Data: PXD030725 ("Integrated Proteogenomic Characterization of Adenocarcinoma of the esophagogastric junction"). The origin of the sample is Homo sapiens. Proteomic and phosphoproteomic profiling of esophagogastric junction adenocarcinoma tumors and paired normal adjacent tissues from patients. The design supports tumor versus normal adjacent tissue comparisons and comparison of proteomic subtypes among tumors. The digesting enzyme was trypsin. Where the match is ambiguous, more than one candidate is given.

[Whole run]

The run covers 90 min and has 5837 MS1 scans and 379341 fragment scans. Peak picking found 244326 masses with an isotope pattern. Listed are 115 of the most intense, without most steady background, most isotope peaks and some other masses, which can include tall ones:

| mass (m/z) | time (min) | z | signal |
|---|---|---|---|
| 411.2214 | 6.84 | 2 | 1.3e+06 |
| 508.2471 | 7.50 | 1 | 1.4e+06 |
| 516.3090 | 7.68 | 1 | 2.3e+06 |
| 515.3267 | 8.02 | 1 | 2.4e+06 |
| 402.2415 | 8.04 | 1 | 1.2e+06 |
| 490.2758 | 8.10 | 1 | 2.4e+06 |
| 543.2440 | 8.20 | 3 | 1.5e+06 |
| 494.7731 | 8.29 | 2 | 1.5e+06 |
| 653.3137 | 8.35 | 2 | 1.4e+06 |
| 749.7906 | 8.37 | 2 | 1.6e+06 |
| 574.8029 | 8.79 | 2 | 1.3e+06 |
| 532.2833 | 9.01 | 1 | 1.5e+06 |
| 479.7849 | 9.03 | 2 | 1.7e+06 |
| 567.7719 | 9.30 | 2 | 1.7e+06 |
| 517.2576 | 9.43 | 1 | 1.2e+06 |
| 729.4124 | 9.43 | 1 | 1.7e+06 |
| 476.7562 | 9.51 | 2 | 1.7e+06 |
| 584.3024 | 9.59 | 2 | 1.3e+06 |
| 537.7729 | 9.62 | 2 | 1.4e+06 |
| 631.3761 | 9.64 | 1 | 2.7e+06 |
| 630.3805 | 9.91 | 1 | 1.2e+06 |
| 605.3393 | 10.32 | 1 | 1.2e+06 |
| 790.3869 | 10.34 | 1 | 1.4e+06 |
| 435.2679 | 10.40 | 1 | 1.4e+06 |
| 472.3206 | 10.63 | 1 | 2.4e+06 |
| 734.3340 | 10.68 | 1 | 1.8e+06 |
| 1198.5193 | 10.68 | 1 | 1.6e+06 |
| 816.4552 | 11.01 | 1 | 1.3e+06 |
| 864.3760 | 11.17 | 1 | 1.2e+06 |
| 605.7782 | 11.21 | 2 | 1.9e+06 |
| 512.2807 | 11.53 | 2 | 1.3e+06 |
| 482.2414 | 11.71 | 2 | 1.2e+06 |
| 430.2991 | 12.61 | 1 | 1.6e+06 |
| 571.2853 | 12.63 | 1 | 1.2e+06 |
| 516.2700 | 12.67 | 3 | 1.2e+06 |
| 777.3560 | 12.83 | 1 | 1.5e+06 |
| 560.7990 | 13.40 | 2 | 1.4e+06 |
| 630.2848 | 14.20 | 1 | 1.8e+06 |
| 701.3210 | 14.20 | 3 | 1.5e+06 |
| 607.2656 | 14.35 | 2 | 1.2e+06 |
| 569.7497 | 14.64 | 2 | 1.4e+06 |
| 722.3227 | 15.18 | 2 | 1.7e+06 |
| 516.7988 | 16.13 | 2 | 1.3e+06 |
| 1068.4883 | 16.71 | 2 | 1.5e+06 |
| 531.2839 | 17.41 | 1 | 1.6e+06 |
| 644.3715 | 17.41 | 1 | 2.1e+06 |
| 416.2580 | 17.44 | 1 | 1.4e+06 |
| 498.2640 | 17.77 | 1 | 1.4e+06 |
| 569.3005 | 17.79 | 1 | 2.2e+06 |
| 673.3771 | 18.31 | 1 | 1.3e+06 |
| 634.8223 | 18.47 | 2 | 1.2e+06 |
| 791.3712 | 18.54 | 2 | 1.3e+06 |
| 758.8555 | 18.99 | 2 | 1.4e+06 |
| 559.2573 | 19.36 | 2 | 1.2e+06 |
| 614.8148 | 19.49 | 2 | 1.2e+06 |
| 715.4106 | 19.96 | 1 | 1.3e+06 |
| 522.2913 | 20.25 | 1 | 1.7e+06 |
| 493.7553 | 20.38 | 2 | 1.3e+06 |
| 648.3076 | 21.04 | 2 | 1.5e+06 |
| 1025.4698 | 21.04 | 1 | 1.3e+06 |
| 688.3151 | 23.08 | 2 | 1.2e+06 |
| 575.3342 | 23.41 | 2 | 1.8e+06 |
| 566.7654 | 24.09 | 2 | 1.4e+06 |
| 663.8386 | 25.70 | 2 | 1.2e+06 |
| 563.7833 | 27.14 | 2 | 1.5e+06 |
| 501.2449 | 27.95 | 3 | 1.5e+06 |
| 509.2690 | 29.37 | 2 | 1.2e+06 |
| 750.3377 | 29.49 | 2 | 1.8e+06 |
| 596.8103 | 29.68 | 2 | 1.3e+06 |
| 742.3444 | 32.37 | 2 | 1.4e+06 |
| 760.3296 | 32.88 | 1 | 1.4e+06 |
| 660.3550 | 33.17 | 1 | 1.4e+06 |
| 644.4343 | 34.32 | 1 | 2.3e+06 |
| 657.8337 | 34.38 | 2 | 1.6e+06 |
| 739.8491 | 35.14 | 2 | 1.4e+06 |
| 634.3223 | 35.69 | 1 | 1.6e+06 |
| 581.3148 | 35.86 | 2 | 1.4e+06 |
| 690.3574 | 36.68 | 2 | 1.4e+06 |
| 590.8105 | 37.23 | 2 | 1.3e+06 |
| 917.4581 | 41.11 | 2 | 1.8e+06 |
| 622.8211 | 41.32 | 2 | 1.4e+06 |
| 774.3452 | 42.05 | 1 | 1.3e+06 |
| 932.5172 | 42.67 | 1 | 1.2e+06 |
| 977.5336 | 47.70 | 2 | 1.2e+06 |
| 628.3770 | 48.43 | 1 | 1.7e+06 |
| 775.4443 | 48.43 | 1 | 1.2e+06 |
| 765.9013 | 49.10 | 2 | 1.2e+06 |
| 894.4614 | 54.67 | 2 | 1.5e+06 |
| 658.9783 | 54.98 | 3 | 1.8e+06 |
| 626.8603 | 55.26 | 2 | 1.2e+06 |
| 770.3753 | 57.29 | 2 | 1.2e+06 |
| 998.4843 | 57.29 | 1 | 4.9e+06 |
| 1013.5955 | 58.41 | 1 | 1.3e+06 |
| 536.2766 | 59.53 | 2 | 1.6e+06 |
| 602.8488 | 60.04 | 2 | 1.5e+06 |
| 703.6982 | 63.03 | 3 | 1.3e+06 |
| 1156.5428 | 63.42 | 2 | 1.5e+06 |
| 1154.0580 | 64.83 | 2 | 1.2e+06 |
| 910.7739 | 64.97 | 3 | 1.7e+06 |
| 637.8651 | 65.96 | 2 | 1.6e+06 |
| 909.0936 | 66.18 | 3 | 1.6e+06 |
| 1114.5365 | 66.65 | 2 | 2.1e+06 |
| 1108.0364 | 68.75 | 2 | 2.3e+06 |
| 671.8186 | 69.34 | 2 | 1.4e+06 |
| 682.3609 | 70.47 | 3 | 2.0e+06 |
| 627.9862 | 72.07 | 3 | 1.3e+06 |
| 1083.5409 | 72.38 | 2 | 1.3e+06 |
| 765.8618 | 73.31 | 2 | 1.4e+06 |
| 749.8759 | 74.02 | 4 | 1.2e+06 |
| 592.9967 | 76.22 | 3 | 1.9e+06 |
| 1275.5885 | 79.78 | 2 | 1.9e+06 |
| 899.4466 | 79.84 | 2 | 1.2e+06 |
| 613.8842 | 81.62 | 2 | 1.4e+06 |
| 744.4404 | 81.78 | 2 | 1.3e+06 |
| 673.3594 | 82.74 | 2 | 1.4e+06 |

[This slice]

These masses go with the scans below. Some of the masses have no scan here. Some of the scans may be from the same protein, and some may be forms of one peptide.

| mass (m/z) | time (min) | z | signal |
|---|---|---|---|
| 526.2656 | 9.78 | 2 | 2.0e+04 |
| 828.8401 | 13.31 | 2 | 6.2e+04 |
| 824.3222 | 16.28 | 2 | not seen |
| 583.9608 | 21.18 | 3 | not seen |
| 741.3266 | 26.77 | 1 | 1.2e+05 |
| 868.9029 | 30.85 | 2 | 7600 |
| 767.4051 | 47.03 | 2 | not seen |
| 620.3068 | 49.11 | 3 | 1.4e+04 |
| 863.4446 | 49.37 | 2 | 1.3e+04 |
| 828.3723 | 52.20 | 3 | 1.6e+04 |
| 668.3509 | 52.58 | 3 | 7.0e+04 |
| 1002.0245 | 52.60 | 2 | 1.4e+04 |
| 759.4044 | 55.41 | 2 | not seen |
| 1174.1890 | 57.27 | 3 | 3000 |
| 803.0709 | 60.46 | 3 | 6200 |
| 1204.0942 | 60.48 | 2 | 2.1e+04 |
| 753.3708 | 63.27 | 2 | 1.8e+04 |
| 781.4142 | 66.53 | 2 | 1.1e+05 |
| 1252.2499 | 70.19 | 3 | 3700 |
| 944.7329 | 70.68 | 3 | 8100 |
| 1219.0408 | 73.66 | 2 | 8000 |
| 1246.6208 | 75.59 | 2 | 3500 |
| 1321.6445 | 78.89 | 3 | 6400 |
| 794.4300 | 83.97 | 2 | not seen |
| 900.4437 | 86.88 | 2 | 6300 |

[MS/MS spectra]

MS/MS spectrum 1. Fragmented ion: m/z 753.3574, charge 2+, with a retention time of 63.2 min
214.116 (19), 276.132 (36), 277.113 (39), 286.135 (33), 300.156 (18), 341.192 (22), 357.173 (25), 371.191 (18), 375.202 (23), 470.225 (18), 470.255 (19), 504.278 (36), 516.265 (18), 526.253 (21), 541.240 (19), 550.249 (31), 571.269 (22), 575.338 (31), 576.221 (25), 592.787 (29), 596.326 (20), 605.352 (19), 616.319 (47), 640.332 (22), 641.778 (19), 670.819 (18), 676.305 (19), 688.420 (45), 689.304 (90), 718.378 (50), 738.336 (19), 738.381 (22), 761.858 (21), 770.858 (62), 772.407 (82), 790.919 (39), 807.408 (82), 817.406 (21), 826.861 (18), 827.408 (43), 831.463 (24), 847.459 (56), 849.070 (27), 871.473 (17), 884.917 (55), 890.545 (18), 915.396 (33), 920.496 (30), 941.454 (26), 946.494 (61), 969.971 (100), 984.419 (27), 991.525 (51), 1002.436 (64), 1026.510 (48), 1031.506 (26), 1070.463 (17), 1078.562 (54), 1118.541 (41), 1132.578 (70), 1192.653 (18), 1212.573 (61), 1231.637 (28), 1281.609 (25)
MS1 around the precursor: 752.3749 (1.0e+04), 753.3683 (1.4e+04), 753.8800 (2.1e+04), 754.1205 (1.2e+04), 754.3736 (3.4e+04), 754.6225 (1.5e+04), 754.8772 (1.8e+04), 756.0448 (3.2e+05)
Fragment ions: 504.278 -> y_4; 817.406 -> y_7 +PES; 576.221 -> b_5; 689.304 -> b_6 +I; 915.396 -> b_8 +PE; 1002.436 -> b_9 +S; 550.249 -> b_10²⁺ +P; 1212.573 -> b_11 +L; 670.819 -> b_12²⁺ +Q; 276.132 -> y_2-H2O; 277.113 -> y_2-NH3; 984.419 -> b_9-H2O; 541.240 -> b_10-H2O²⁺
Match: YMGSHIPESPLQF 0.99

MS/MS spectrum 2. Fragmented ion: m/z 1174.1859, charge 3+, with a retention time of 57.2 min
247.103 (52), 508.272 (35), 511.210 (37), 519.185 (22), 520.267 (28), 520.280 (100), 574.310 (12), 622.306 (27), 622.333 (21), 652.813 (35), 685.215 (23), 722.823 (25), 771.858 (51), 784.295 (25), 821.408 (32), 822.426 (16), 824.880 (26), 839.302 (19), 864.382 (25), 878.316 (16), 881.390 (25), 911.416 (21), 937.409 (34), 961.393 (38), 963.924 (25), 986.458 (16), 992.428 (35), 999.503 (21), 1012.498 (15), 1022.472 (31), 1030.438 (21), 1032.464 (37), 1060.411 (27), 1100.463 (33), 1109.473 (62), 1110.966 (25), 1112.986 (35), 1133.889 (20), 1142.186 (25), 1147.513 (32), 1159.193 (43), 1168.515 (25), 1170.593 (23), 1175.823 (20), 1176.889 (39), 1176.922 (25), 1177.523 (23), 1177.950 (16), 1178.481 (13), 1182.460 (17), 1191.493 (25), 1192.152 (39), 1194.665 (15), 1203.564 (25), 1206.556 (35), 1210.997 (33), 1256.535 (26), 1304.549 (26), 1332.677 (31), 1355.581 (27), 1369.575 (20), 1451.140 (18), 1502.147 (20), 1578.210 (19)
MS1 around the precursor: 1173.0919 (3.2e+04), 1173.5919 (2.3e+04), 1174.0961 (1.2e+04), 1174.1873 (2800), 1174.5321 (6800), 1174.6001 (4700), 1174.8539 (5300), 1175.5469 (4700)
Fragment ions: -
Match: not identified

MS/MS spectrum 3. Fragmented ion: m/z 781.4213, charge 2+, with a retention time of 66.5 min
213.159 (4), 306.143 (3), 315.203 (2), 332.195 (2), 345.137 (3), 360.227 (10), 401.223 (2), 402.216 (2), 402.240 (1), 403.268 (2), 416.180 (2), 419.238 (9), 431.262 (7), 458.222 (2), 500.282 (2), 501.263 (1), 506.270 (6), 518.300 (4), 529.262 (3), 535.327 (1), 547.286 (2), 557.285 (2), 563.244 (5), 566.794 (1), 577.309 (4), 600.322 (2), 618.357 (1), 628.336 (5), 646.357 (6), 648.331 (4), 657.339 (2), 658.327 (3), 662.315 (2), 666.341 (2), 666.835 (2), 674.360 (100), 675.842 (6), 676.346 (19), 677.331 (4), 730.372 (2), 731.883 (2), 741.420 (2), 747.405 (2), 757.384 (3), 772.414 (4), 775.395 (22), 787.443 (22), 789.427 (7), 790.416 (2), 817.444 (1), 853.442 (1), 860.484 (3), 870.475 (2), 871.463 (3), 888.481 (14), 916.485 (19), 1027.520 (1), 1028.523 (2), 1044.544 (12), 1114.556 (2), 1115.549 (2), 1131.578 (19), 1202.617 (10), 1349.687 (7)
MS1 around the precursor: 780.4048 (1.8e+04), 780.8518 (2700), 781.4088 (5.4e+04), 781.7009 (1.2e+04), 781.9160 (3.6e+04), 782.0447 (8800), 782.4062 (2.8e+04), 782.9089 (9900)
Fragment ions: 419.238 -> y_3 +PFR; 506.270 -> y_4 +S; 577.309 -> y_5 +A; 674.360 -> y_6 +P; 787.443 -> y_7 +I; 916.485 -> y_8 +E; 1044.544 -> y_9 +Q; 1131.578 -> y_10 +S; 1202.617 -> y_11 +A; 1349.687 -> y_12 +F; 731.883 -> y_13²⁺ +L; 213.159 -> b_2 +VL; 360.227 -> b_3 +F; 431.262 -> b_4 +A; 518.300 -> b_5 +S; 646.357 -> b_6 +Q; 775.395 -> b_7 +E; 888.481 -> b_8 +I; 402.216 -> y_3-NH3; 657.339 -> y_6-NH3; 1027.520 -> y_9-NH3; 1114.556 -> y_10-NH3; 557.285 -> y_10-H2O²⁺; 666.341 -> y_12-H2O²⁺; 666.835 -> y_12-NH3²⁺; 500.282 -> b_5-H2O; 628.336 -> b_6-H2O; 757.384 -> b_7-H2O; 870.475 -> b_8-H2O; 871.463 -> b_8-NH3; 403.268 -> a_4; 618.357 -> a_6; 747.405 -> a_7; 860.484 -> a_8; 772.414 -> prec-H2O²⁺; 306.143 -> internal-FAS; 332.195 -> internal-LFA; 345.137 -> internal-SQE; 458.222 -> internal-SQEI; 1028.523 -> y_9-NH3+i
Match: VLFASQEIPASPFR 0.99

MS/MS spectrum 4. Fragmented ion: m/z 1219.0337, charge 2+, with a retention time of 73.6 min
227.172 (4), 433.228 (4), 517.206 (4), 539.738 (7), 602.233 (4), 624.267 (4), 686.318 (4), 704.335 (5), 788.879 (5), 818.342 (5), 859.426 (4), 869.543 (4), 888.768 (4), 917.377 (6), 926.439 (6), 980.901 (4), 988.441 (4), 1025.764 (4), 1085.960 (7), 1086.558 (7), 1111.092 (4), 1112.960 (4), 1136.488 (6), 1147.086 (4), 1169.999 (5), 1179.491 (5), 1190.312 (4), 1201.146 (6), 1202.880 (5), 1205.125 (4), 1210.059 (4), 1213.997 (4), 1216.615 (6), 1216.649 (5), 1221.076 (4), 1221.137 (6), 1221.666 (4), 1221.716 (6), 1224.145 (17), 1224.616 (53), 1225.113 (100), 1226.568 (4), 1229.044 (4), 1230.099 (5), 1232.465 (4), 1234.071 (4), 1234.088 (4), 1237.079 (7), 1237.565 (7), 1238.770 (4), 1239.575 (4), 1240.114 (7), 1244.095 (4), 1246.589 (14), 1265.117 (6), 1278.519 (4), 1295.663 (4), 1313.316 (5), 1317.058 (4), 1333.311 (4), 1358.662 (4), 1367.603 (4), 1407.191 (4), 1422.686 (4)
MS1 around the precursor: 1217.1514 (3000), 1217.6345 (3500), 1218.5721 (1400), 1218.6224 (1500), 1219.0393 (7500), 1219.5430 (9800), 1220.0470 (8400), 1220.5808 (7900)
Fragment ions: 818.342 -> y_7; 1112.960 -> y_19²⁺; 917.377 -> b_8; 1278.519 -> b_11 +VDF; 1085.960 -> b_19²⁺; 1136.488 -> b_20²⁺ +T
Match: VLSEDEEDVDFDIIHNANDTF 0.65; else another sequence or form 0.35

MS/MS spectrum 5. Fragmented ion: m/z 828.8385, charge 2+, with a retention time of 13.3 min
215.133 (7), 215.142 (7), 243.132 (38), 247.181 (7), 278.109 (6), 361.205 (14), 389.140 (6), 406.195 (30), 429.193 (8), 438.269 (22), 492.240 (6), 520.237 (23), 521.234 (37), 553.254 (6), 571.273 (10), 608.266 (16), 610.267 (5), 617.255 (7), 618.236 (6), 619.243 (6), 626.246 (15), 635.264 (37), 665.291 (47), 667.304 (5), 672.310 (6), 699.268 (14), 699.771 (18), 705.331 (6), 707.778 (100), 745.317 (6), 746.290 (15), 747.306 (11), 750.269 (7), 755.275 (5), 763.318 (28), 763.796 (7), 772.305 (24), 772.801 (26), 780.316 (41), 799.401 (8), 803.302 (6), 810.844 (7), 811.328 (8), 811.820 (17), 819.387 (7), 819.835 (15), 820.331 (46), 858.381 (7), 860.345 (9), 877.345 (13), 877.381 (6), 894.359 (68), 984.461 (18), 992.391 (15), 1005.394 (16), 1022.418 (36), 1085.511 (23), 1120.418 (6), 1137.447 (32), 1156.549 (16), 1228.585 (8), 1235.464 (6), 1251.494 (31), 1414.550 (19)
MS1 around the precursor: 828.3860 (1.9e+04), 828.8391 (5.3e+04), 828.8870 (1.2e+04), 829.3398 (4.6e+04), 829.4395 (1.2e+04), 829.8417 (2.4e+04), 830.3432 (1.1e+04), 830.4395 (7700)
Fragment ions: 361.205 -> y_3 +DVK; 521.234 -> y_4 +C(cam); 608.266 -> y_5 +S; 665.291 -> y_6 +G; 780.316 -> y_7 +D; 894.359 -> y_8 +N; 1022.418 -> y_9 +Q; 1137.447 -> y_10 +D; 1251.494 -> y_11 +N; 626.246 -> y_11²⁺; 1414.550 -> y_12 +Y; 707.778 -> y_12²⁺; 772.305 -> y_13²⁺ +E; 243.132 -> b_2 +IE; 406.195 -> b_3 +Y; 520.237 -> b_4 +N; 635.264 -> b_5 +D; 763.318 -> b_6 +Q; 992.391 -> b_8 +ND; 877.345 -> y_8-NH3; 1005.394 -> y_9-NH3; 1120.418 -> y_10-NH3; 699.268 -> y_12-NH3²⁺; 763.796 -> y_13-NH3²⁺; 617.255 -> b_5-H2O; 618.236 -> b_5-NH3; 745.317 -> b_6-H2O; 746.290 -> b_6-NH3; 860.345 -> b_7-NH3; 215.142 -> a_2; 492.240 -> a_4; 819.835 -> prec-H2O²⁺; 820.331 -> prec-NH3²⁺; 699.771 -> y_12-NH3²⁺+i; 772.801 -> y_13²⁺+i
Match: IEYNDQNDGSC(cam)DVK 0.99
Likely co-fragmented peptide: EVAEAATGEDASSPPPK/2 at m/z 828.39, with 429.193 -> b_4; 438.269 -> y_4; 571.273 -> b_6; 858.381 -> b_9; 984.461 -> y_10; 1085.511 -> y_11; 1156.549 -> y_12

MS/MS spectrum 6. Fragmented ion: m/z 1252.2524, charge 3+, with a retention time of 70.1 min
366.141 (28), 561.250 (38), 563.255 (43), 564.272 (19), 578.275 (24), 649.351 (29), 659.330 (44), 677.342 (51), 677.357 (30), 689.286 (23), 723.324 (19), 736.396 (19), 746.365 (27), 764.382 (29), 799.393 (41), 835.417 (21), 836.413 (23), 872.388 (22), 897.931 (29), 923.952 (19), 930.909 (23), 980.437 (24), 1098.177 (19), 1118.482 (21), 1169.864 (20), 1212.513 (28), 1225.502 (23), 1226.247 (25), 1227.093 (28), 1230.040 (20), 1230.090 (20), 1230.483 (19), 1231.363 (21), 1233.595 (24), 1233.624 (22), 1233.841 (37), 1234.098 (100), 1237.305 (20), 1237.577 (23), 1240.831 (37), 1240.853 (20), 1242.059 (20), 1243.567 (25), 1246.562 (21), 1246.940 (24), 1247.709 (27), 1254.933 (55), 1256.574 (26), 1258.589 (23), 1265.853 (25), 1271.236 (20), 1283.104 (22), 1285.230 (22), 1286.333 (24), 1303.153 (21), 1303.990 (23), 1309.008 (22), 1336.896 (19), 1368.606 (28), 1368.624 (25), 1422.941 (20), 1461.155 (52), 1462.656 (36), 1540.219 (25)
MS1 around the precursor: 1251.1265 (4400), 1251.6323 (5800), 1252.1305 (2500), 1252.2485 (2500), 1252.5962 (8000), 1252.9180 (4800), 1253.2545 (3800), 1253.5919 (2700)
Fragment ions: 561.250 -> y_5; 564.272 -> b_5; 677.357 -> b_6 +I; 764.382 -> b_7 +S; 835.417 -> b_8 +A; 746.365 -> b_7-H2O; 649.351 -> a_6; 1246.562 -> prec-NH3³⁺
Match: FTVDTISAGQGDVMVFVEDPEGNKEEAQVTPDSDK 0.60; else another sequence or form 0.40

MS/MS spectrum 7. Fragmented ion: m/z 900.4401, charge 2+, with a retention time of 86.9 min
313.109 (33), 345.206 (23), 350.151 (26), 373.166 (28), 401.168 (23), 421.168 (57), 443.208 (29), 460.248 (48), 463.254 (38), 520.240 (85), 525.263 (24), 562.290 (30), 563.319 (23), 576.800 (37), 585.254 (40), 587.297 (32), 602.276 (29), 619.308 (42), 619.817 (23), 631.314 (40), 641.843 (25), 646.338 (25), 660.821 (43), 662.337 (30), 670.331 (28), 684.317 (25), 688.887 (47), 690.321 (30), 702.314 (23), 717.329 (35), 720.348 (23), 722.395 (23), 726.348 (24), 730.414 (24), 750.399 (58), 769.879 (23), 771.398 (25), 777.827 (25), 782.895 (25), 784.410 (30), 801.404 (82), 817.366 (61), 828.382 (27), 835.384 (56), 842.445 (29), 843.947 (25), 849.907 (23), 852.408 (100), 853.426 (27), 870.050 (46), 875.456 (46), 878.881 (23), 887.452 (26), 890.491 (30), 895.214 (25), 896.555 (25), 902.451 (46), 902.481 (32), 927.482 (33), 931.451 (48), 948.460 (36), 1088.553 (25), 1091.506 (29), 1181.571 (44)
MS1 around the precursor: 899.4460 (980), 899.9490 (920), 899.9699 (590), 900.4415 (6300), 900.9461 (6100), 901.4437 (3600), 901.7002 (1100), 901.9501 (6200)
Fragment ions: 852.408 -> y_9; 1181.571 -> y_12 +ESI; 421.168 -> b_4; 520.240 -> b_5 +V; 619.308 -> b_6 +V; 835.384 -> b_8 +ES; 948.460 -> b_9 +I; 817.366 -> b_8-H2O
Match: SADFVVESIGSEVGSLGF 0.85; else another sequence or form 0.15

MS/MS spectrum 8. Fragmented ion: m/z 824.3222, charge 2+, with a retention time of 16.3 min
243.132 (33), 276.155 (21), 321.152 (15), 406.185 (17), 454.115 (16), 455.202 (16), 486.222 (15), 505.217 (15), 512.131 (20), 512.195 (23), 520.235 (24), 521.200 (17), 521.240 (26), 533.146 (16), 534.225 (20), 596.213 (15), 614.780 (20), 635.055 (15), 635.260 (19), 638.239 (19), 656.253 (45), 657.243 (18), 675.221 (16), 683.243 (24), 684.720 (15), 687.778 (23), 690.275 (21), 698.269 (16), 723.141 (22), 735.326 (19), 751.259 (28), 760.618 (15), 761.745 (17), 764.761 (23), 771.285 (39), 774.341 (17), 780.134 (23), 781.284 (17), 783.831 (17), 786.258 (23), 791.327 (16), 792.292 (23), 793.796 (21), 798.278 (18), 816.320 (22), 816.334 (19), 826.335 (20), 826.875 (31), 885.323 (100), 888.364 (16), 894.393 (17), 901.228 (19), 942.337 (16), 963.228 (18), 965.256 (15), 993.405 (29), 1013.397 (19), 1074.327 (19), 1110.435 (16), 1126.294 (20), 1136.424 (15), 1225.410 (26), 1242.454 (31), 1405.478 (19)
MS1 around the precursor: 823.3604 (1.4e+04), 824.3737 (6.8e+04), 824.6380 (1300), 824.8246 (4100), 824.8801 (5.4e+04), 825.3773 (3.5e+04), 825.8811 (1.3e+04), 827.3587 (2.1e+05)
Compared with scan 5, this peptide measures about 9.03 Da lighter. Shared peaks include that scan's b_2, b_4 and b_5. Moved by the same mass: that scan's y_4 to 512.195, y_6 to 656.253, y_7 to 771.285, y_8 to 885.323, y_9 to 1013.397.
Fragment ions: 512.195 -> y_4; 656.253 -> y_6 +GS; 771.285 -> y_7 +D; 885.323 -> y_8 +N; 1013.397 -> y_9 +Q; 1242.454 -> y_11 +ND; 243.132 -> b_2 +IE; 520.235 -> b_4 +YN; 635.260 -> b_5 +D; 638.239 -> y_6-H2O; 1225.410 -> y_11-NH3; 521.200 -> internal-YNDQ
Match: IEYNDQNDGSC(triox)DVK 0.85; else another sequence or form 0.15

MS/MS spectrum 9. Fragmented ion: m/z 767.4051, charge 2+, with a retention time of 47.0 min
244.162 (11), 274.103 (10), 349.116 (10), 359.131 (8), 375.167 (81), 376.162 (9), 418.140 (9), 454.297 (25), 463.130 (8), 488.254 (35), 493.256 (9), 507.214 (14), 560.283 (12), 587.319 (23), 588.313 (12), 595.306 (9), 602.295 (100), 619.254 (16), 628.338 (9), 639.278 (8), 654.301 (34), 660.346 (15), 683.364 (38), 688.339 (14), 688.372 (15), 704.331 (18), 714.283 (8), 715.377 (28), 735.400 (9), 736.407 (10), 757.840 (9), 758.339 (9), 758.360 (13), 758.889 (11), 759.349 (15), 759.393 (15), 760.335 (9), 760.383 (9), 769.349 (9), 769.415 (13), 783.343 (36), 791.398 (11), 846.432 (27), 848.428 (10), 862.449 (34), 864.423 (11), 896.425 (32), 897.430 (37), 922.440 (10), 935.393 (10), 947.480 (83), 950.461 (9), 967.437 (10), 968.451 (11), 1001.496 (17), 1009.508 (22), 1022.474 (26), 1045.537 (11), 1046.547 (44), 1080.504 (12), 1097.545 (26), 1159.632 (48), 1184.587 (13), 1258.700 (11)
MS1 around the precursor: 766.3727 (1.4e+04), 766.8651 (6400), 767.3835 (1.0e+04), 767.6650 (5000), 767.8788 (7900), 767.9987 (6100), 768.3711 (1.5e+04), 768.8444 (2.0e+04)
Fragment ions: 244.162 -> y_2 +PK; 454.297 -> y_4 +PI; 683.364 -> y_7 +GGD; 846.432 -> y_8 +Y; 947.480 -> y_9 +T; 1046.547 -> y_10 +V; 1159.632 -> y_11 +L; 1258.700 -> y_12 +V; 375.167 -> b_3 +M(ox)QV; 488.254 -> b_4 +L; 587.319 -> b_5 +V; 688.372 -> b_6 +T; 1080.504 -> b_10; 735.400 -> prec-CH4SO²⁺; 758.889 -> prec-NH3²⁺; 759.393 -> prec-NH3²⁺+i
Match: M(ox)QVLVTYGGDPIPK 0.99

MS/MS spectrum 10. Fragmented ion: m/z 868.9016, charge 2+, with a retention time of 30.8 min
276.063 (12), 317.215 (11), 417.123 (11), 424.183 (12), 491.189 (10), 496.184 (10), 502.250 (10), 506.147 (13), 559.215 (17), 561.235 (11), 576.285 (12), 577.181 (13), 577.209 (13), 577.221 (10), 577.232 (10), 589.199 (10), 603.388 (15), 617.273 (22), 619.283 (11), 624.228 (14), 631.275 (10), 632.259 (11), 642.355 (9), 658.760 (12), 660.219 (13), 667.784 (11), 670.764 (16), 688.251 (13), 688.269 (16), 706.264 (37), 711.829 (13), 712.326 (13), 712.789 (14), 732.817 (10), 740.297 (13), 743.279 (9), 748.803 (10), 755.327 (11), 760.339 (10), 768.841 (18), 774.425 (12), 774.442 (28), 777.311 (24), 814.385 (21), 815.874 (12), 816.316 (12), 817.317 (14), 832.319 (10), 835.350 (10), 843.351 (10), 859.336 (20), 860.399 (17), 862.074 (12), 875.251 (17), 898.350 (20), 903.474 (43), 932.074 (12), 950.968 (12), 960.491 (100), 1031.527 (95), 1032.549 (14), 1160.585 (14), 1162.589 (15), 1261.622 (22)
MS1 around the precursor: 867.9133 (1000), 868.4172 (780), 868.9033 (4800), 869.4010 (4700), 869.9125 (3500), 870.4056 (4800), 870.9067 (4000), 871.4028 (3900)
Fragment ions: 317.215 -> y_3 +GIK; 774.442 -> y_8; 903.474 -> y_9 +E; 960.491 -> y_10 +G; 1031.527 -> y_11 +A; 1160.585 -> y_12 +E; 1261.622 -> y_13 +T; 768.841 -> y_15²⁺ +DC(cam); 577.232 -> b_5; 706.264 -> b_6 +E; 777.311 -> b_7 +A; 760.339 -> y_15-NH3²⁺; 559.215 -> b_5-H2O; 688.269 -> b_6-H2O; 816.316 -> b_8-H2O; 860.399 -> prec-NH3²⁺; 276.063 -> internal-DC(cam)
Match: TVDC(cam)TEAGEGDVSVGIK 0.99

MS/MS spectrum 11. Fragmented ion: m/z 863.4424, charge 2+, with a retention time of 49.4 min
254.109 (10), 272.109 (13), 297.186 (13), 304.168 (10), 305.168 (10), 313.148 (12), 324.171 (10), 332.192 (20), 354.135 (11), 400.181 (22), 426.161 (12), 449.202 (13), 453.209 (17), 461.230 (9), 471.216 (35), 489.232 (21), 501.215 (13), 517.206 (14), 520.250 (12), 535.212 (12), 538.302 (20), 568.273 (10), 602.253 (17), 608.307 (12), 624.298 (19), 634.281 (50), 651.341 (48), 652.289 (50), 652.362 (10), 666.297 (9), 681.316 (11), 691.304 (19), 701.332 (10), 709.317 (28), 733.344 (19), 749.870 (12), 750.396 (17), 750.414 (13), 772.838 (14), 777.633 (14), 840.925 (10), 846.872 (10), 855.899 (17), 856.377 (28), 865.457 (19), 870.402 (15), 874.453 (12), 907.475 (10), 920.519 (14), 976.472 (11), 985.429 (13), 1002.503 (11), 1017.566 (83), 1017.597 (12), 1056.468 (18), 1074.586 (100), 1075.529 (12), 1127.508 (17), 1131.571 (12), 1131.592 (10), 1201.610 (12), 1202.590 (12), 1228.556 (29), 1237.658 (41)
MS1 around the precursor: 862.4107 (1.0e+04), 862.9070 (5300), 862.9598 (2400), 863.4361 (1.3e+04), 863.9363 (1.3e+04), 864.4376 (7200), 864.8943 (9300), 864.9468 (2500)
Fragment ions: 332.192 -> y_3 +ANK; 651.341 -> y_6 +YGV; 750.414 -> y_7 +V; 920.519 -> y_9 +GL; 1017.566 -> y_10 +P; 1074.586 -> y_11 +G; 1237.658 -> y_12 +Y; 489.232 -> b_6; 652.289 -> b_7 +Y; 709.317 -> b_8 +G; 976.472 -> b_11 +PGL; 1075.529 -> b_12 +V; 313.148 -> b_4-H2O; 400.181 -> b_5-H2O; 471.216 -> b_6-H2O; 634.281 -> b_7-H2O; 691.304 -> b_8-H2O; 624.298 -> a_7; 681.316 -> a_8
Match: SGSVSAYGPGLVYGVANK 0.90

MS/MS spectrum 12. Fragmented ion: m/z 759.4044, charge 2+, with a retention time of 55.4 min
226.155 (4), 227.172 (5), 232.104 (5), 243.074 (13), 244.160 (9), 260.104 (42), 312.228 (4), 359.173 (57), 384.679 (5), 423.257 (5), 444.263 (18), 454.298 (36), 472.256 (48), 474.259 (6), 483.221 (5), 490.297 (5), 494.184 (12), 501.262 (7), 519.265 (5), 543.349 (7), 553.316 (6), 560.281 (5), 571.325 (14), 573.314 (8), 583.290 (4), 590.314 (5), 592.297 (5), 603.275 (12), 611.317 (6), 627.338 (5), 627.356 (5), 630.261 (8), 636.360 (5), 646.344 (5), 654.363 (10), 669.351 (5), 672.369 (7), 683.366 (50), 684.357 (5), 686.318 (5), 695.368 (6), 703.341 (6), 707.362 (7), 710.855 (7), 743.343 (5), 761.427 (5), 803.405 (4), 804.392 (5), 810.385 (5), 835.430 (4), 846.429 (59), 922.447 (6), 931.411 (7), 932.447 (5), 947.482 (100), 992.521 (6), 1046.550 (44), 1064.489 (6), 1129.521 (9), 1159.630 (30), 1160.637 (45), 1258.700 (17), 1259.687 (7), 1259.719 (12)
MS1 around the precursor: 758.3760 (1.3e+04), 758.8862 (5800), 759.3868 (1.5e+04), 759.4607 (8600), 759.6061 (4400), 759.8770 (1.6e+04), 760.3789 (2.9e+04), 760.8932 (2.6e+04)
Relative to scan 9, this peptide measures about 16.00 Da lighter. Recurring here: scan 9's y_2, y_4, y_7, y_8, y_9, y_10, y_11 and y_12. Shifted by that mass: that scan's b_3 to 359.173, b_4 to 472.256, b_5 to 571.325, b_6 to 672.369, b_10 to 1064.489.
Fragment ions: 244.160 -> y_2 +PK; 454.298 -> y_4 +PI; 683.366 -> y_7 +GGD; 846.429 -> y_8 +Y; 947.482 -> y_9 +T; 1046.550 -> y_10 +V; 1159.630 -> y_11 +L; 1258.700 -> y_12 +V; 260.104 -> b_2 +MQ; 359.173 -> b_3 +V; 472.256 -> b_4 +L; 571.325 -> b_5 +V; 672.369 -> b_6 +T; 835.430 -> b_7 +Y; 1064.489 -> b_10 +GGD; 226.155 -> y_2-H2O; 243.074 -> b_2-NH3; 553.316 -> b_5-H2O; 654.363 -> b_6-H2O; 932.447 -> b_9-NH3; 444.263 -> a_4; 312.228 -> internal-VLV
Match: MQVLVTYGGDPIPK 0.99

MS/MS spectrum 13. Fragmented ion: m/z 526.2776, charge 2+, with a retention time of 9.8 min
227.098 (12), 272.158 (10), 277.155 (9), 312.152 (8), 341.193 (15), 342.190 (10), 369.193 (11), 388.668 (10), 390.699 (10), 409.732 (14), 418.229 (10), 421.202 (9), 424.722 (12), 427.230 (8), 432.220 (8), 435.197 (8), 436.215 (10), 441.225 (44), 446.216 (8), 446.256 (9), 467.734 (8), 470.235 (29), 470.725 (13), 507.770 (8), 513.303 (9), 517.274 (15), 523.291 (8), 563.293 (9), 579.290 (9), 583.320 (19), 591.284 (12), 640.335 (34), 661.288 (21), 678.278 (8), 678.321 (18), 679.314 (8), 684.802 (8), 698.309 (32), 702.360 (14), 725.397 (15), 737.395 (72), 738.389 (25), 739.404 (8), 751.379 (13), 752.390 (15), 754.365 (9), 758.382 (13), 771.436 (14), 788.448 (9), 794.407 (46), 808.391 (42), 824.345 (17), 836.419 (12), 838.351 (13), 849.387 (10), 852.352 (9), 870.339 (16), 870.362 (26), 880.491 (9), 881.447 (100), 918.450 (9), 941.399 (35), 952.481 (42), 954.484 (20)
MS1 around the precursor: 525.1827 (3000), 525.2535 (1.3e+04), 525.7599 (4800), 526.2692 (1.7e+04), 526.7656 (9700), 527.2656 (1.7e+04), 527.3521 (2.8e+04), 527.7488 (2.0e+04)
Fragment ions: 341.193 -> y_3 +HGK; 470.235 -> y_4 +E; 583.320 -> y_5 +L; 640.335 -> y_6 +G; 737.395 -> y_7 +P; 794.407 -> y_8 +G; 881.447 -> y_9 +S; 441.225 -> y_9²⁺; 952.481 -> y_10 +A; 424.722 -> b_9²⁺; 432.220 -> y_9-H2O²⁺; 467.734 -> y_10-H2O²⁺; 517.274 -> prec-H2O²⁺; 591.284 -> internal-PGLEHG
Match: VASGPGLEHGK 0.99

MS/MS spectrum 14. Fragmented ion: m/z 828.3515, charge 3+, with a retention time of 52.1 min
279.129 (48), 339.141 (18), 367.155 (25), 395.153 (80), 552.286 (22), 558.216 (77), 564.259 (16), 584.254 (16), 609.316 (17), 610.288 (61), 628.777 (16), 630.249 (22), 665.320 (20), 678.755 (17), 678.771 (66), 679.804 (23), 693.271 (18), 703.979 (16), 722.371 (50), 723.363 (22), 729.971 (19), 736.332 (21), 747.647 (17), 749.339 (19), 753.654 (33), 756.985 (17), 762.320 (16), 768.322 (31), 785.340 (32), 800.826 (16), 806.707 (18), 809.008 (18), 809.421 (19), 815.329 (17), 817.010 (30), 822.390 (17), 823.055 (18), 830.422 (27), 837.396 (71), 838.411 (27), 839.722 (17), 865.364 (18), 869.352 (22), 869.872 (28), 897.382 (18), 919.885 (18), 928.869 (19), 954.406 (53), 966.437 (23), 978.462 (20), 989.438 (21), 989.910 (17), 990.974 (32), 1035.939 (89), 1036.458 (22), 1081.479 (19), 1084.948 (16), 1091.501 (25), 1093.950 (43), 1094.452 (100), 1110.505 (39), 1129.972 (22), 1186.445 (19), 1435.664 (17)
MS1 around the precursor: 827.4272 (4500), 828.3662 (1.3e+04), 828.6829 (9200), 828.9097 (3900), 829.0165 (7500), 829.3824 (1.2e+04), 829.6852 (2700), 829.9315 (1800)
Fragment ions: 279.129 -> y_2 +PY; 722.371 -> y_6; 837.396 -> y_7 +D; 966.437 -> y_8 +E; 1081.479 -> y_9 +D; 678.771 -> y_11²⁺ +C(cam)D; 800.826 -> y_13²⁺ +IM; 869.352 -> y_14²⁺ +H; 954.406 -> y_16²⁺ +AV; 1035.939 -> y_17²⁺ +Y; 564.259 -> b_10²⁺; 395.153 -> b_4-H2O; 558.216 -> b_5-H2O; 978.462 -> b_9-H2O; 928.869 -> b_16-H2O²⁺; 1093.950 -> b_19-H2O²⁺; 1094.452 -> b_19-NH3²⁺
Match: EPGEYAVHIMC(cam)DDEDIKDSPY 0.99

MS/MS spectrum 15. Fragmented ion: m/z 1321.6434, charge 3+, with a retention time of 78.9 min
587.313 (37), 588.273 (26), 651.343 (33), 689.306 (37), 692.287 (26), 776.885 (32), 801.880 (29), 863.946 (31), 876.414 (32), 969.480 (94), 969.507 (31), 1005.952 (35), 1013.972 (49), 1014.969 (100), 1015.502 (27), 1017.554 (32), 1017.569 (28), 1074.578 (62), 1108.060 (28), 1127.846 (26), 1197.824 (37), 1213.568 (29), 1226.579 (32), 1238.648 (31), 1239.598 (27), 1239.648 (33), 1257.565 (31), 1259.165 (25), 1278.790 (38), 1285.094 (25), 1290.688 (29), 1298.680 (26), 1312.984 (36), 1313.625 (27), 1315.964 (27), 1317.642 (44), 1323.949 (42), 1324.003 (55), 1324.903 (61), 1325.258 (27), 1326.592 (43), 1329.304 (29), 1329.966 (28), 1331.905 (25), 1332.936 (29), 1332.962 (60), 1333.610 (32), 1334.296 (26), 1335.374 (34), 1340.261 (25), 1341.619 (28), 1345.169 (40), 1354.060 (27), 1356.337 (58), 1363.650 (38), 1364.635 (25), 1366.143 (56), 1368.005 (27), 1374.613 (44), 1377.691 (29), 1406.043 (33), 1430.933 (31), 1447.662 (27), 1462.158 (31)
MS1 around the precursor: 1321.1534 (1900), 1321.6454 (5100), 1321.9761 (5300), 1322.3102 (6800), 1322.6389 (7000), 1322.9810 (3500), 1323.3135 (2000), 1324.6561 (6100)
Relative to scan 11, the neutral mass is about 2237.04 Da heavier. Recurring here: that scan's y_6, y_10 and y_11.
Fragment ions: 651.343 -> y_6; 1017.569 -> y_10; 1074.578 -> y_11 +G; 689.306 -> b_6; 1013.972 -> b_17²⁺; 1363.650 -> b_25²⁺; 1377.691 -> y_14-H2O; 1315.964 -> prec-NH3³⁺
Match: YMGSHIPESPLQFYVNYPNSGSVSAYGPGLVYGVANK 0.60; else another sequence or form 0.40

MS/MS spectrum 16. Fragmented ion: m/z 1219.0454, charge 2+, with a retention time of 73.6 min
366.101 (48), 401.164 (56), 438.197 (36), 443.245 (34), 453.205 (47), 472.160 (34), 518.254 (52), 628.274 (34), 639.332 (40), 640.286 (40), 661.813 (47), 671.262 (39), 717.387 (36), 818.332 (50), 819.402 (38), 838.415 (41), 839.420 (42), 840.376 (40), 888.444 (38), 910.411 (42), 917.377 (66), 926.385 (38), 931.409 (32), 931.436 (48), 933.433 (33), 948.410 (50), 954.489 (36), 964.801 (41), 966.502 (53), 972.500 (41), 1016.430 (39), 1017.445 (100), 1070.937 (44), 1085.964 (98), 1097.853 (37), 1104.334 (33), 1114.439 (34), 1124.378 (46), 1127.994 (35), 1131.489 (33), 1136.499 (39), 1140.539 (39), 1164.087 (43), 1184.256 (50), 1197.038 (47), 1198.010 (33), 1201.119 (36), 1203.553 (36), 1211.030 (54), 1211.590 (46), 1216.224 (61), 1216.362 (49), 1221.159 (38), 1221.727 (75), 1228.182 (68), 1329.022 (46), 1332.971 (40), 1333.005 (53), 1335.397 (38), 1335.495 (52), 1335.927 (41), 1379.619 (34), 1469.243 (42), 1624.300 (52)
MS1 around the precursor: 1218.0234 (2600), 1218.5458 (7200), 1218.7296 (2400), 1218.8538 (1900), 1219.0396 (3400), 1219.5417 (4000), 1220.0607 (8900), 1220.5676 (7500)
Fragment ions: 818.332 -> y_7; 931.436 -> y_8 +I; 917.377 -> b_8; 1016.430 -> b_9 +V; 1131.489 -> b_10 +D; 1085.964 -> b_19²⁺; 1136.499 -> b_20²⁺ +T; 1127.994 -> b_20-NH3²⁺
Match: VLSEDEEDVDFDIIHNANDTF 0.85; else another sequence or form 0.15

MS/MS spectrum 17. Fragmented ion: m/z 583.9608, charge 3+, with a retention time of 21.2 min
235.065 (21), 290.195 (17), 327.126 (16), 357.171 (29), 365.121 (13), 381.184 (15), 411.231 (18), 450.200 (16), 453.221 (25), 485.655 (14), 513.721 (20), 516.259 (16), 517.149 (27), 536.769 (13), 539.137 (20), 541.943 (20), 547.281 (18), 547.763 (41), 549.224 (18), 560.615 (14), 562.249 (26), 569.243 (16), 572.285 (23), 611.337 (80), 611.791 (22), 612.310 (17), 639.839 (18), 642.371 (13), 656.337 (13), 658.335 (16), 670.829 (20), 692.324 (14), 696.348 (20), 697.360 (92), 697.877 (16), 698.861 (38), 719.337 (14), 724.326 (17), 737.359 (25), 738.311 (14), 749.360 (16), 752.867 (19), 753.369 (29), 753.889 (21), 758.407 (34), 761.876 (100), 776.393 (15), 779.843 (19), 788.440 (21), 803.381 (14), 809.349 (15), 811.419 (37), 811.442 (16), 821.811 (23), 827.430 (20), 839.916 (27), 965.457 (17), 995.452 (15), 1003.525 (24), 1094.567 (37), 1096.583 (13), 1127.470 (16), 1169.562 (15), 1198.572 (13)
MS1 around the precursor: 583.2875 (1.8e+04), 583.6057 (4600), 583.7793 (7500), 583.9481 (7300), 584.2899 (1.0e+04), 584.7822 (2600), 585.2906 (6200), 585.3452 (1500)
Fragment ions: 411.231 -> y_3 +YTK; 611.337 -> y_5 +TV; 758.407 -> y_6 +F; 547.281 -> y_9²⁺ +PTH; 639.839 -> y_11²⁺ +GK; 697.360 -> y_12²⁺ +N(deam); 761.876 -> y_13²⁺ +E; 811.419 -> y_14²⁺ +V; 839.916 -> y_15²⁺ +G; 357.171 -> b_4; 752.867 -> y_13-H2O²⁺; 753.369 -> y_13-NH3²⁺; 737.359 -> b_8-NH3; 611.791 -> b_12-H2O²⁺
Match: AGVEN(deam)GKPTHFTVYTK 0.98

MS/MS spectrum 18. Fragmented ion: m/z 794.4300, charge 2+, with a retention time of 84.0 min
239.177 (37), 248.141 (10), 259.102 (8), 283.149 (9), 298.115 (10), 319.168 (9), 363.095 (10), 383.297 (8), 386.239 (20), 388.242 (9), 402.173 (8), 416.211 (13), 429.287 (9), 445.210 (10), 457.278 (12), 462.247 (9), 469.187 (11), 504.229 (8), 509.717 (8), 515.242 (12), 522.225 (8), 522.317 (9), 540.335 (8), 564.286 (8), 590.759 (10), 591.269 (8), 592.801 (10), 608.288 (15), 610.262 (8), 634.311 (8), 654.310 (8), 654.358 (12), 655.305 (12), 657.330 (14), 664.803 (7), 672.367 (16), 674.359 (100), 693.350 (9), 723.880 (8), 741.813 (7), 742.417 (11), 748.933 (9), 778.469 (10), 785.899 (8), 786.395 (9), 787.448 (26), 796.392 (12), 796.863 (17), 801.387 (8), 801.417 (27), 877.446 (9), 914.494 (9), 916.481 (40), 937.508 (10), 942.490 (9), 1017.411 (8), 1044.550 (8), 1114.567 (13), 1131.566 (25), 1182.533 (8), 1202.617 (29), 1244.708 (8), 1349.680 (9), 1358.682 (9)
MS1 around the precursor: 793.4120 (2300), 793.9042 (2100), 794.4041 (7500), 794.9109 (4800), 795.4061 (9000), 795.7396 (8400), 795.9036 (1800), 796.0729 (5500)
Against scan 3, this peptide measures about 26.02 Da heavier. Shared peaks include scan 3's y_6, y_7, y_8, y_9, y_10, y_11 and y_12. Moved by the same mass: that scan's b_2 to 239.177, b_3 to 386.239, b_4 to 457.278, b_6 to 672.367, b_7 to 801.417.
Fragment ions: 674.359 -> y_6; 787.448 -> y_7 +I; 916.481 -> y_8 +E; 1044.550 -> y_9 +Q; 1131.566 -> y_10 +S; 1202.617 -> y_11 +A; 1349.680 -> y_12 +F; 239.177 -> b_2 +(+26)-VL; 386.239 -> b_3 +F; 457.278 -> b_4 +A; 672.367 -> b_6 +SQ; 801.417 -> b_7 +E; 914.494 -> b_8 +I; 657.330 -> y_6-NH3; 1114.567 -> y_10-NH3; 592.801 -> y_11-H2O²⁺; 654.358 -> b_6-H2O; 429.287 -> a_4
Match: (+26)-VLFASQEIPASPFR 0.85; else another sequence or form 0.15

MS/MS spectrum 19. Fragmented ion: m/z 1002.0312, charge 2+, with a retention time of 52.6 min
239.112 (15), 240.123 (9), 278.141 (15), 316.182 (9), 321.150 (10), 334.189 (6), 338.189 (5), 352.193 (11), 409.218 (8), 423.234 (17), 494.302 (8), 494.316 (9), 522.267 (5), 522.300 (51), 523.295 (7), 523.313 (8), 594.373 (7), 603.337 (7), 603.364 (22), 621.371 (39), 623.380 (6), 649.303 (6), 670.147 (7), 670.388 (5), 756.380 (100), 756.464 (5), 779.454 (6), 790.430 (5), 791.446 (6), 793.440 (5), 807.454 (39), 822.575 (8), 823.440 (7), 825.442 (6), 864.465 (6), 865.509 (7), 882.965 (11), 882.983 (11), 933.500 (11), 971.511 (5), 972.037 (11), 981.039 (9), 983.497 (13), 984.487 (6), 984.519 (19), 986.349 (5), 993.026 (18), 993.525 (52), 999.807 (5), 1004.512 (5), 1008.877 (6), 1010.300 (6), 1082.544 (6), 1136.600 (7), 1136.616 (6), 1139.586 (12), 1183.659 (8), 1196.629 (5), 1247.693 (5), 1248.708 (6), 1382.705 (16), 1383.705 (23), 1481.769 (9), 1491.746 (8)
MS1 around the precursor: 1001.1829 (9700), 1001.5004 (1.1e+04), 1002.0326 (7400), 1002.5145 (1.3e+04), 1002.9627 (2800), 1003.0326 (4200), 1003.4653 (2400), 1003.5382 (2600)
Fragment ions: 522.267 -> y_4; 756.380 -> y_6 +PH; 983.497 -> y_8 +NI; 1139.586 -> y_10 +GV; 1196.629 -> y_11 +G; 1382.705 -> y_12 +W; 1481.769 -> y_13 +V; 882.983 -> y_16²⁺ +IAV; 933.500 -> y_17²⁺ +T; 239.112 -> b_2 +HT; 352.193 -> b_3 +I; 423.234 -> b_4 +A; 522.300 -> b_5 +V; 621.371 -> b_6 +V; 807.454 -> b_7 +W; 864.465 -> b_8 +G; 1247.693 -> b_12; 321.150 -> y_2-NH3; 334.189 -> b_3-H2O; 603.364 -> b_6-H2O; 779.454 -> a_7; 993.026 -> prec-H2O²⁺; 993.525 -> prec-NH3²⁺; 1383.705 -> y_12+i
Match: HTIAVVWGGVNIPHSPYR 0.99

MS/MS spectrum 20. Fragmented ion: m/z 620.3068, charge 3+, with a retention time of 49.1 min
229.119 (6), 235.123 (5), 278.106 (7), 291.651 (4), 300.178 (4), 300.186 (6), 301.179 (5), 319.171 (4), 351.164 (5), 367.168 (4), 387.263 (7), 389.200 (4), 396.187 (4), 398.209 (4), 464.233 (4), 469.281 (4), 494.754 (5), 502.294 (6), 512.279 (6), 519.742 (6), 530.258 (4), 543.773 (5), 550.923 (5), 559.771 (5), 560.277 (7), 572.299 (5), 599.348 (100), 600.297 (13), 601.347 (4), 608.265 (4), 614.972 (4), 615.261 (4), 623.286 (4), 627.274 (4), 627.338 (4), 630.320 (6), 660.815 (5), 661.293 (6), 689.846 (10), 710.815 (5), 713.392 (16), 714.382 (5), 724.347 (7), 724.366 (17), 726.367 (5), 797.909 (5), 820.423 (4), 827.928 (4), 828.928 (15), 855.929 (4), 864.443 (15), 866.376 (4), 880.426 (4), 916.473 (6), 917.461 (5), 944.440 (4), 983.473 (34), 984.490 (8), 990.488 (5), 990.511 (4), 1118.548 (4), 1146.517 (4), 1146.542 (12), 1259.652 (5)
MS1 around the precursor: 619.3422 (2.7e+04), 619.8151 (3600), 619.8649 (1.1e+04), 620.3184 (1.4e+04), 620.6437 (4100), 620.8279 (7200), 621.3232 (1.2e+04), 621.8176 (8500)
Fragment ions: 502.294 -> y_4; 599.348 -> y_5 +P; 300.178 -> y_5²⁺; 713.392 -> y_6 +N; 990.511 -> y_9 +GGY; 1259.652 -> y_12 +PAT; 630.320 -> y_12²⁺; 828.928 -> y_15²⁺ +FIH; 864.443 -> y_16²⁺ +A; 600.297 -> b_5; 983.473 -> b_10; 1146.542 -> b_11 +Y; 689.846 -> y_13-H2O²⁺; 820.423 -> y_15-NH3²⁺; 855.929 -> y_16-NH3²⁺; 291.651 -> b_5-H2O²⁺; 572.299 -> a_5; 1118.548 -> a_11; 229.119 -> internal-DL
Match: MAFIHPATGGYNPDLVR 0.99

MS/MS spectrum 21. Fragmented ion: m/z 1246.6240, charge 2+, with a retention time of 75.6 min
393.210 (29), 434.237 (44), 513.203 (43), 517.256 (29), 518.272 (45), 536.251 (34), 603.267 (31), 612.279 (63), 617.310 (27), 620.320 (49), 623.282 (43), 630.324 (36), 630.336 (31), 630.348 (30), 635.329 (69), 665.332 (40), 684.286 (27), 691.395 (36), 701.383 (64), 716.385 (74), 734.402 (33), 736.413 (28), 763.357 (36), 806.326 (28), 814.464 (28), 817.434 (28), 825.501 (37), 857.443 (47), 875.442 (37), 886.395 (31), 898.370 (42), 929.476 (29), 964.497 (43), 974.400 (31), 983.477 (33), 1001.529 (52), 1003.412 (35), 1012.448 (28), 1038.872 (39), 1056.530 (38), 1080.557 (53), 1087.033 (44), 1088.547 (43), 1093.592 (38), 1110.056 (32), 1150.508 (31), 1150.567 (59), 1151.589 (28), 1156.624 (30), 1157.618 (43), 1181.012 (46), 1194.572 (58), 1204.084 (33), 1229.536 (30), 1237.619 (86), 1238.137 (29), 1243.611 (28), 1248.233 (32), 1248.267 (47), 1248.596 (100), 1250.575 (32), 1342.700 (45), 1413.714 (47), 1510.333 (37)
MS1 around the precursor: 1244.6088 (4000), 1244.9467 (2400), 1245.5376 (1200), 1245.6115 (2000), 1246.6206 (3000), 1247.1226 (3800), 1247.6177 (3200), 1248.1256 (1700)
Fragment ions: 517.256 -> y_5; 630.348 -> y_6 +I; 701.383 -> y_7 +A; 814.464 -> y_8 +L; 929.476 -> y_9 +D; 1156.624 -> y_12 +GGL; 1342.700 -> y_14 +GE; 1413.714 -> y_15 +A; 1110.056 -> y_22²⁺; 635.329 -> b_6; 734.402 -> b_7 +V; 964.497 -> b_9 +TE; 1150.567 -> b_11 +DA; 1151.589 -> y_23-H2O²⁺; 716.385 -> b_7-H2O; 817.434 -> b_8-H2O; 1237.619 -> prec-H2O²⁺; 1157.618 -> y_12+i
Match: TATFTIVTEDAGEGGLDLAIEGPSK 0.99

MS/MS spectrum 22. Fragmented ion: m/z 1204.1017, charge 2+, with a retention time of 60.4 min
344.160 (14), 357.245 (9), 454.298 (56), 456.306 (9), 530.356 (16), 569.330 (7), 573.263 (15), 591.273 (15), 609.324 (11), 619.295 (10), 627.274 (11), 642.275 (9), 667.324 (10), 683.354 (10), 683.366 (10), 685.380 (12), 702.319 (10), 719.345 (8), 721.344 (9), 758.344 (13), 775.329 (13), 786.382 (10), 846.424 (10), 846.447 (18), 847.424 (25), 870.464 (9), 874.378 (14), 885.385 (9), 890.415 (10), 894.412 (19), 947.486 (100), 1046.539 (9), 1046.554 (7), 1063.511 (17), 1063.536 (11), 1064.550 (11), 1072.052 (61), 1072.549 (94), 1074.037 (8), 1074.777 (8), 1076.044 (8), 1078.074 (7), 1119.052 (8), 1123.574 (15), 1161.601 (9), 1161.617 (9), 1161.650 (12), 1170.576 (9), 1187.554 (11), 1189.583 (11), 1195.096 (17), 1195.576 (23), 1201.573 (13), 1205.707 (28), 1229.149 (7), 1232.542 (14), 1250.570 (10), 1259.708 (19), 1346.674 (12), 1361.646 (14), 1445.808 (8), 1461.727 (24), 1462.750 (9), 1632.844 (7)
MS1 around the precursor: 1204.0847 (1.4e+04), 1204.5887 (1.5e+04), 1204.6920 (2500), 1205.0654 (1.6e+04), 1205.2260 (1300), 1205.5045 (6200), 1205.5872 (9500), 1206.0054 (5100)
Compared with scan 12, the neutral mass is about 889.39 Da heavier. Shared peaks include that scan's y_4, y_7, y_8, y_9 and y_10. Moved by the same mass: scan 12's b_4 to 1361.646 (b_12 here).
Fragment ions: 357.245 -> y_3 +IPK; 454.298 -> y_4 +P; 569.330 -> y_5 +D; 683.366 -> y_7 +GG; 846.447 -> y_8 +Y; 947.486 -> y_9 +T; 1046.554 -> y_10 +V; 1072.052 -> y_20²⁺; 591.273 -> b_5; 719.345 -> b_6 +Q; 890.415 -> b_8 +GN; 1361.646 -> b_12; 609.324 -> y_6-NH3; 685.380 -> y_13-NH3²⁺; 1063.536 -> y_20-NH3²⁺; 344.160 -> b_3-H2O; 573.263 -> b_5-H2O; 702.319 -> b_6-NH3; 758.344 -> b_7-H2O; 1195.096 -> prec-H2O²⁺; 1195.576 -> prec-NH3²⁺; 1072.549 -> y_20²⁺+i
Match: YTPTQQGNMQVLVTYGGDPIPK 0.99

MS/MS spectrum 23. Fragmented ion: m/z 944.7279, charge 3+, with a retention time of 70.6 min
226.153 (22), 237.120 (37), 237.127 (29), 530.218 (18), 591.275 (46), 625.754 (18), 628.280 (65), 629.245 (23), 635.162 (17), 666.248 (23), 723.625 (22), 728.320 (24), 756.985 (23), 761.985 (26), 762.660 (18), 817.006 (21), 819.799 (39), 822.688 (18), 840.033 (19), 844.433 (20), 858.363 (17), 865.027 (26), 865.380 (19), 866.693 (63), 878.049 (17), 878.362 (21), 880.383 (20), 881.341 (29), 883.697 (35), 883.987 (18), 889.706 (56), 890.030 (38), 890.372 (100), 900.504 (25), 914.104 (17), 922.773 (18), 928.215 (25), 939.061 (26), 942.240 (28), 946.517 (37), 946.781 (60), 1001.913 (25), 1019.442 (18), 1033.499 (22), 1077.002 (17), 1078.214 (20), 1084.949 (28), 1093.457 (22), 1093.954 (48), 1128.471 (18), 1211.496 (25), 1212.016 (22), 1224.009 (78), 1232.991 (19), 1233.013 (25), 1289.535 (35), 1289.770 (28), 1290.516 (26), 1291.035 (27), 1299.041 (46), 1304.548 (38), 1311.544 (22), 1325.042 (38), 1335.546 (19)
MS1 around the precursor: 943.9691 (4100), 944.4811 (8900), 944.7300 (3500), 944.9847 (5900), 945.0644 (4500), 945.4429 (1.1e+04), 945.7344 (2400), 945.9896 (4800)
Fragment ions: 237.120 -> y_2 +AF; 628.280 -> y_5 +PYM; 1093.457 -> y_18²⁺; 881.341 -> b_15²⁺; 1001.913 -> b_17²⁺ +IK; 1233.013 -> b_21²⁺; 1084.949 -> y_18-NH3²⁺; 629.245 -> b_6-H2O; 728.320 -> b_7-H2O; 865.380 -> b_8-H2O; 1093.954 -> b_19-H2O²⁺; 1224.009 -> b_21-H2O²⁺; 1289.535 -> b_22-H2O²⁺; 1325.042 -> b_23-H2O²⁺; 939.061 -> prec-NH3³⁺
Match: EPGEYAVHIMC(cam)DDEDIKDSPYMAF 0.90

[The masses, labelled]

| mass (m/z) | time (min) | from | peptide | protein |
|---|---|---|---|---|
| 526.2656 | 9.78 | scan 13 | VASGPGLEHGK | FLNB |
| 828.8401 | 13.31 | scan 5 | IEYNDQNDGSC(cam)DVK | FLNB |
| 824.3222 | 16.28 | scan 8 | IEYNDQNDGSC(triox)DVK | FLNB |
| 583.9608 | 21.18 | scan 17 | AGVEN(deam)GKPTHFTVYTK | FLNB |
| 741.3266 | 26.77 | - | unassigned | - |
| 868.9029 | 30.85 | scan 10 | TVDC(cam)TEAGEGDVSVGIK | FLNB |
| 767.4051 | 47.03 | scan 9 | M(ox)QVLVTYGGDPIPK | FLNB |
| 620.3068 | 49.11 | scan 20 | MAFIHPATGGYNPDLVR | FLNB |
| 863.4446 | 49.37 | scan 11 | SGSVSAYGPGLVYGVANK | FLNB |
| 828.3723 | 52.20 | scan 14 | EPGEYAVHIMC(cam)DDEDIKDSPY | FLNB |
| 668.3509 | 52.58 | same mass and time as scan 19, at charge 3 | HTIAVVWGGVNIPHSPYR | FLNB |
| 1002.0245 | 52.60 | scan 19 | HTIAVVWGGVNIPHSPYR | FLNB |
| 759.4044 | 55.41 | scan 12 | MQVLVTYGGDPIPK | FLNB |
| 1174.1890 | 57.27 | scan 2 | unassigned | - |
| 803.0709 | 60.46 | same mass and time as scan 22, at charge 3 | YTPTQQGNMQVLVTYGGDPIPK | FLNB |
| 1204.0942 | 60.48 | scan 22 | YTPTQQGNMQVLVTYGGDPIPK | FLNB |
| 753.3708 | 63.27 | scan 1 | YMGSHIPESPLQF | FLNB |
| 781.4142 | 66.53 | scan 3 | VLFASQEIPASPFR | FLNB |
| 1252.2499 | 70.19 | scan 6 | FTVDTISAGQGDVMVFVEDPEGNKEEAQVTPDSDK (uncertain) | FLNB, if the peptide is right |
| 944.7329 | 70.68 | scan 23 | EPGEYAVHIMC(cam)DDEDIKDSPYMAF | FLNB |
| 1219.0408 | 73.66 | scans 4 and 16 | VLSEDEEDVDFDIIHNANDTF | FLNB |
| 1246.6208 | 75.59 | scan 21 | TATFTIVTEDAGEGGLDLAIEGPSK | FLNB |
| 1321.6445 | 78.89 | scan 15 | YMGSHIPESPLQFYVNYPNSGSVSAYGPGLVYGVANK (uncertain) | FLNB, if the peptide is right |
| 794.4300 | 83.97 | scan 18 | (+26)-VLFASQEIPASPFR | FLNB |
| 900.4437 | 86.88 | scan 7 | SADFVVESIGSEVGSLGF | FLNB |

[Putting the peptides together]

- Scans 1, 3, 5, 7, 8, 9, 10, 11, 12, 13, 14, 16, 17, 18, 19, 20, 21, 22 and 23: 16 peptides of Filamin-B (FLNB, O75369). These scans cover residues 567-584, 594-607, 612-649, 716-733, 766-782, 787-807, 823-836, 858-873, 910-931, 1137-1147, 1802-1814 and 1821-1863 of its 2602 residues. Scans 4, 6 and 15 may belong here too.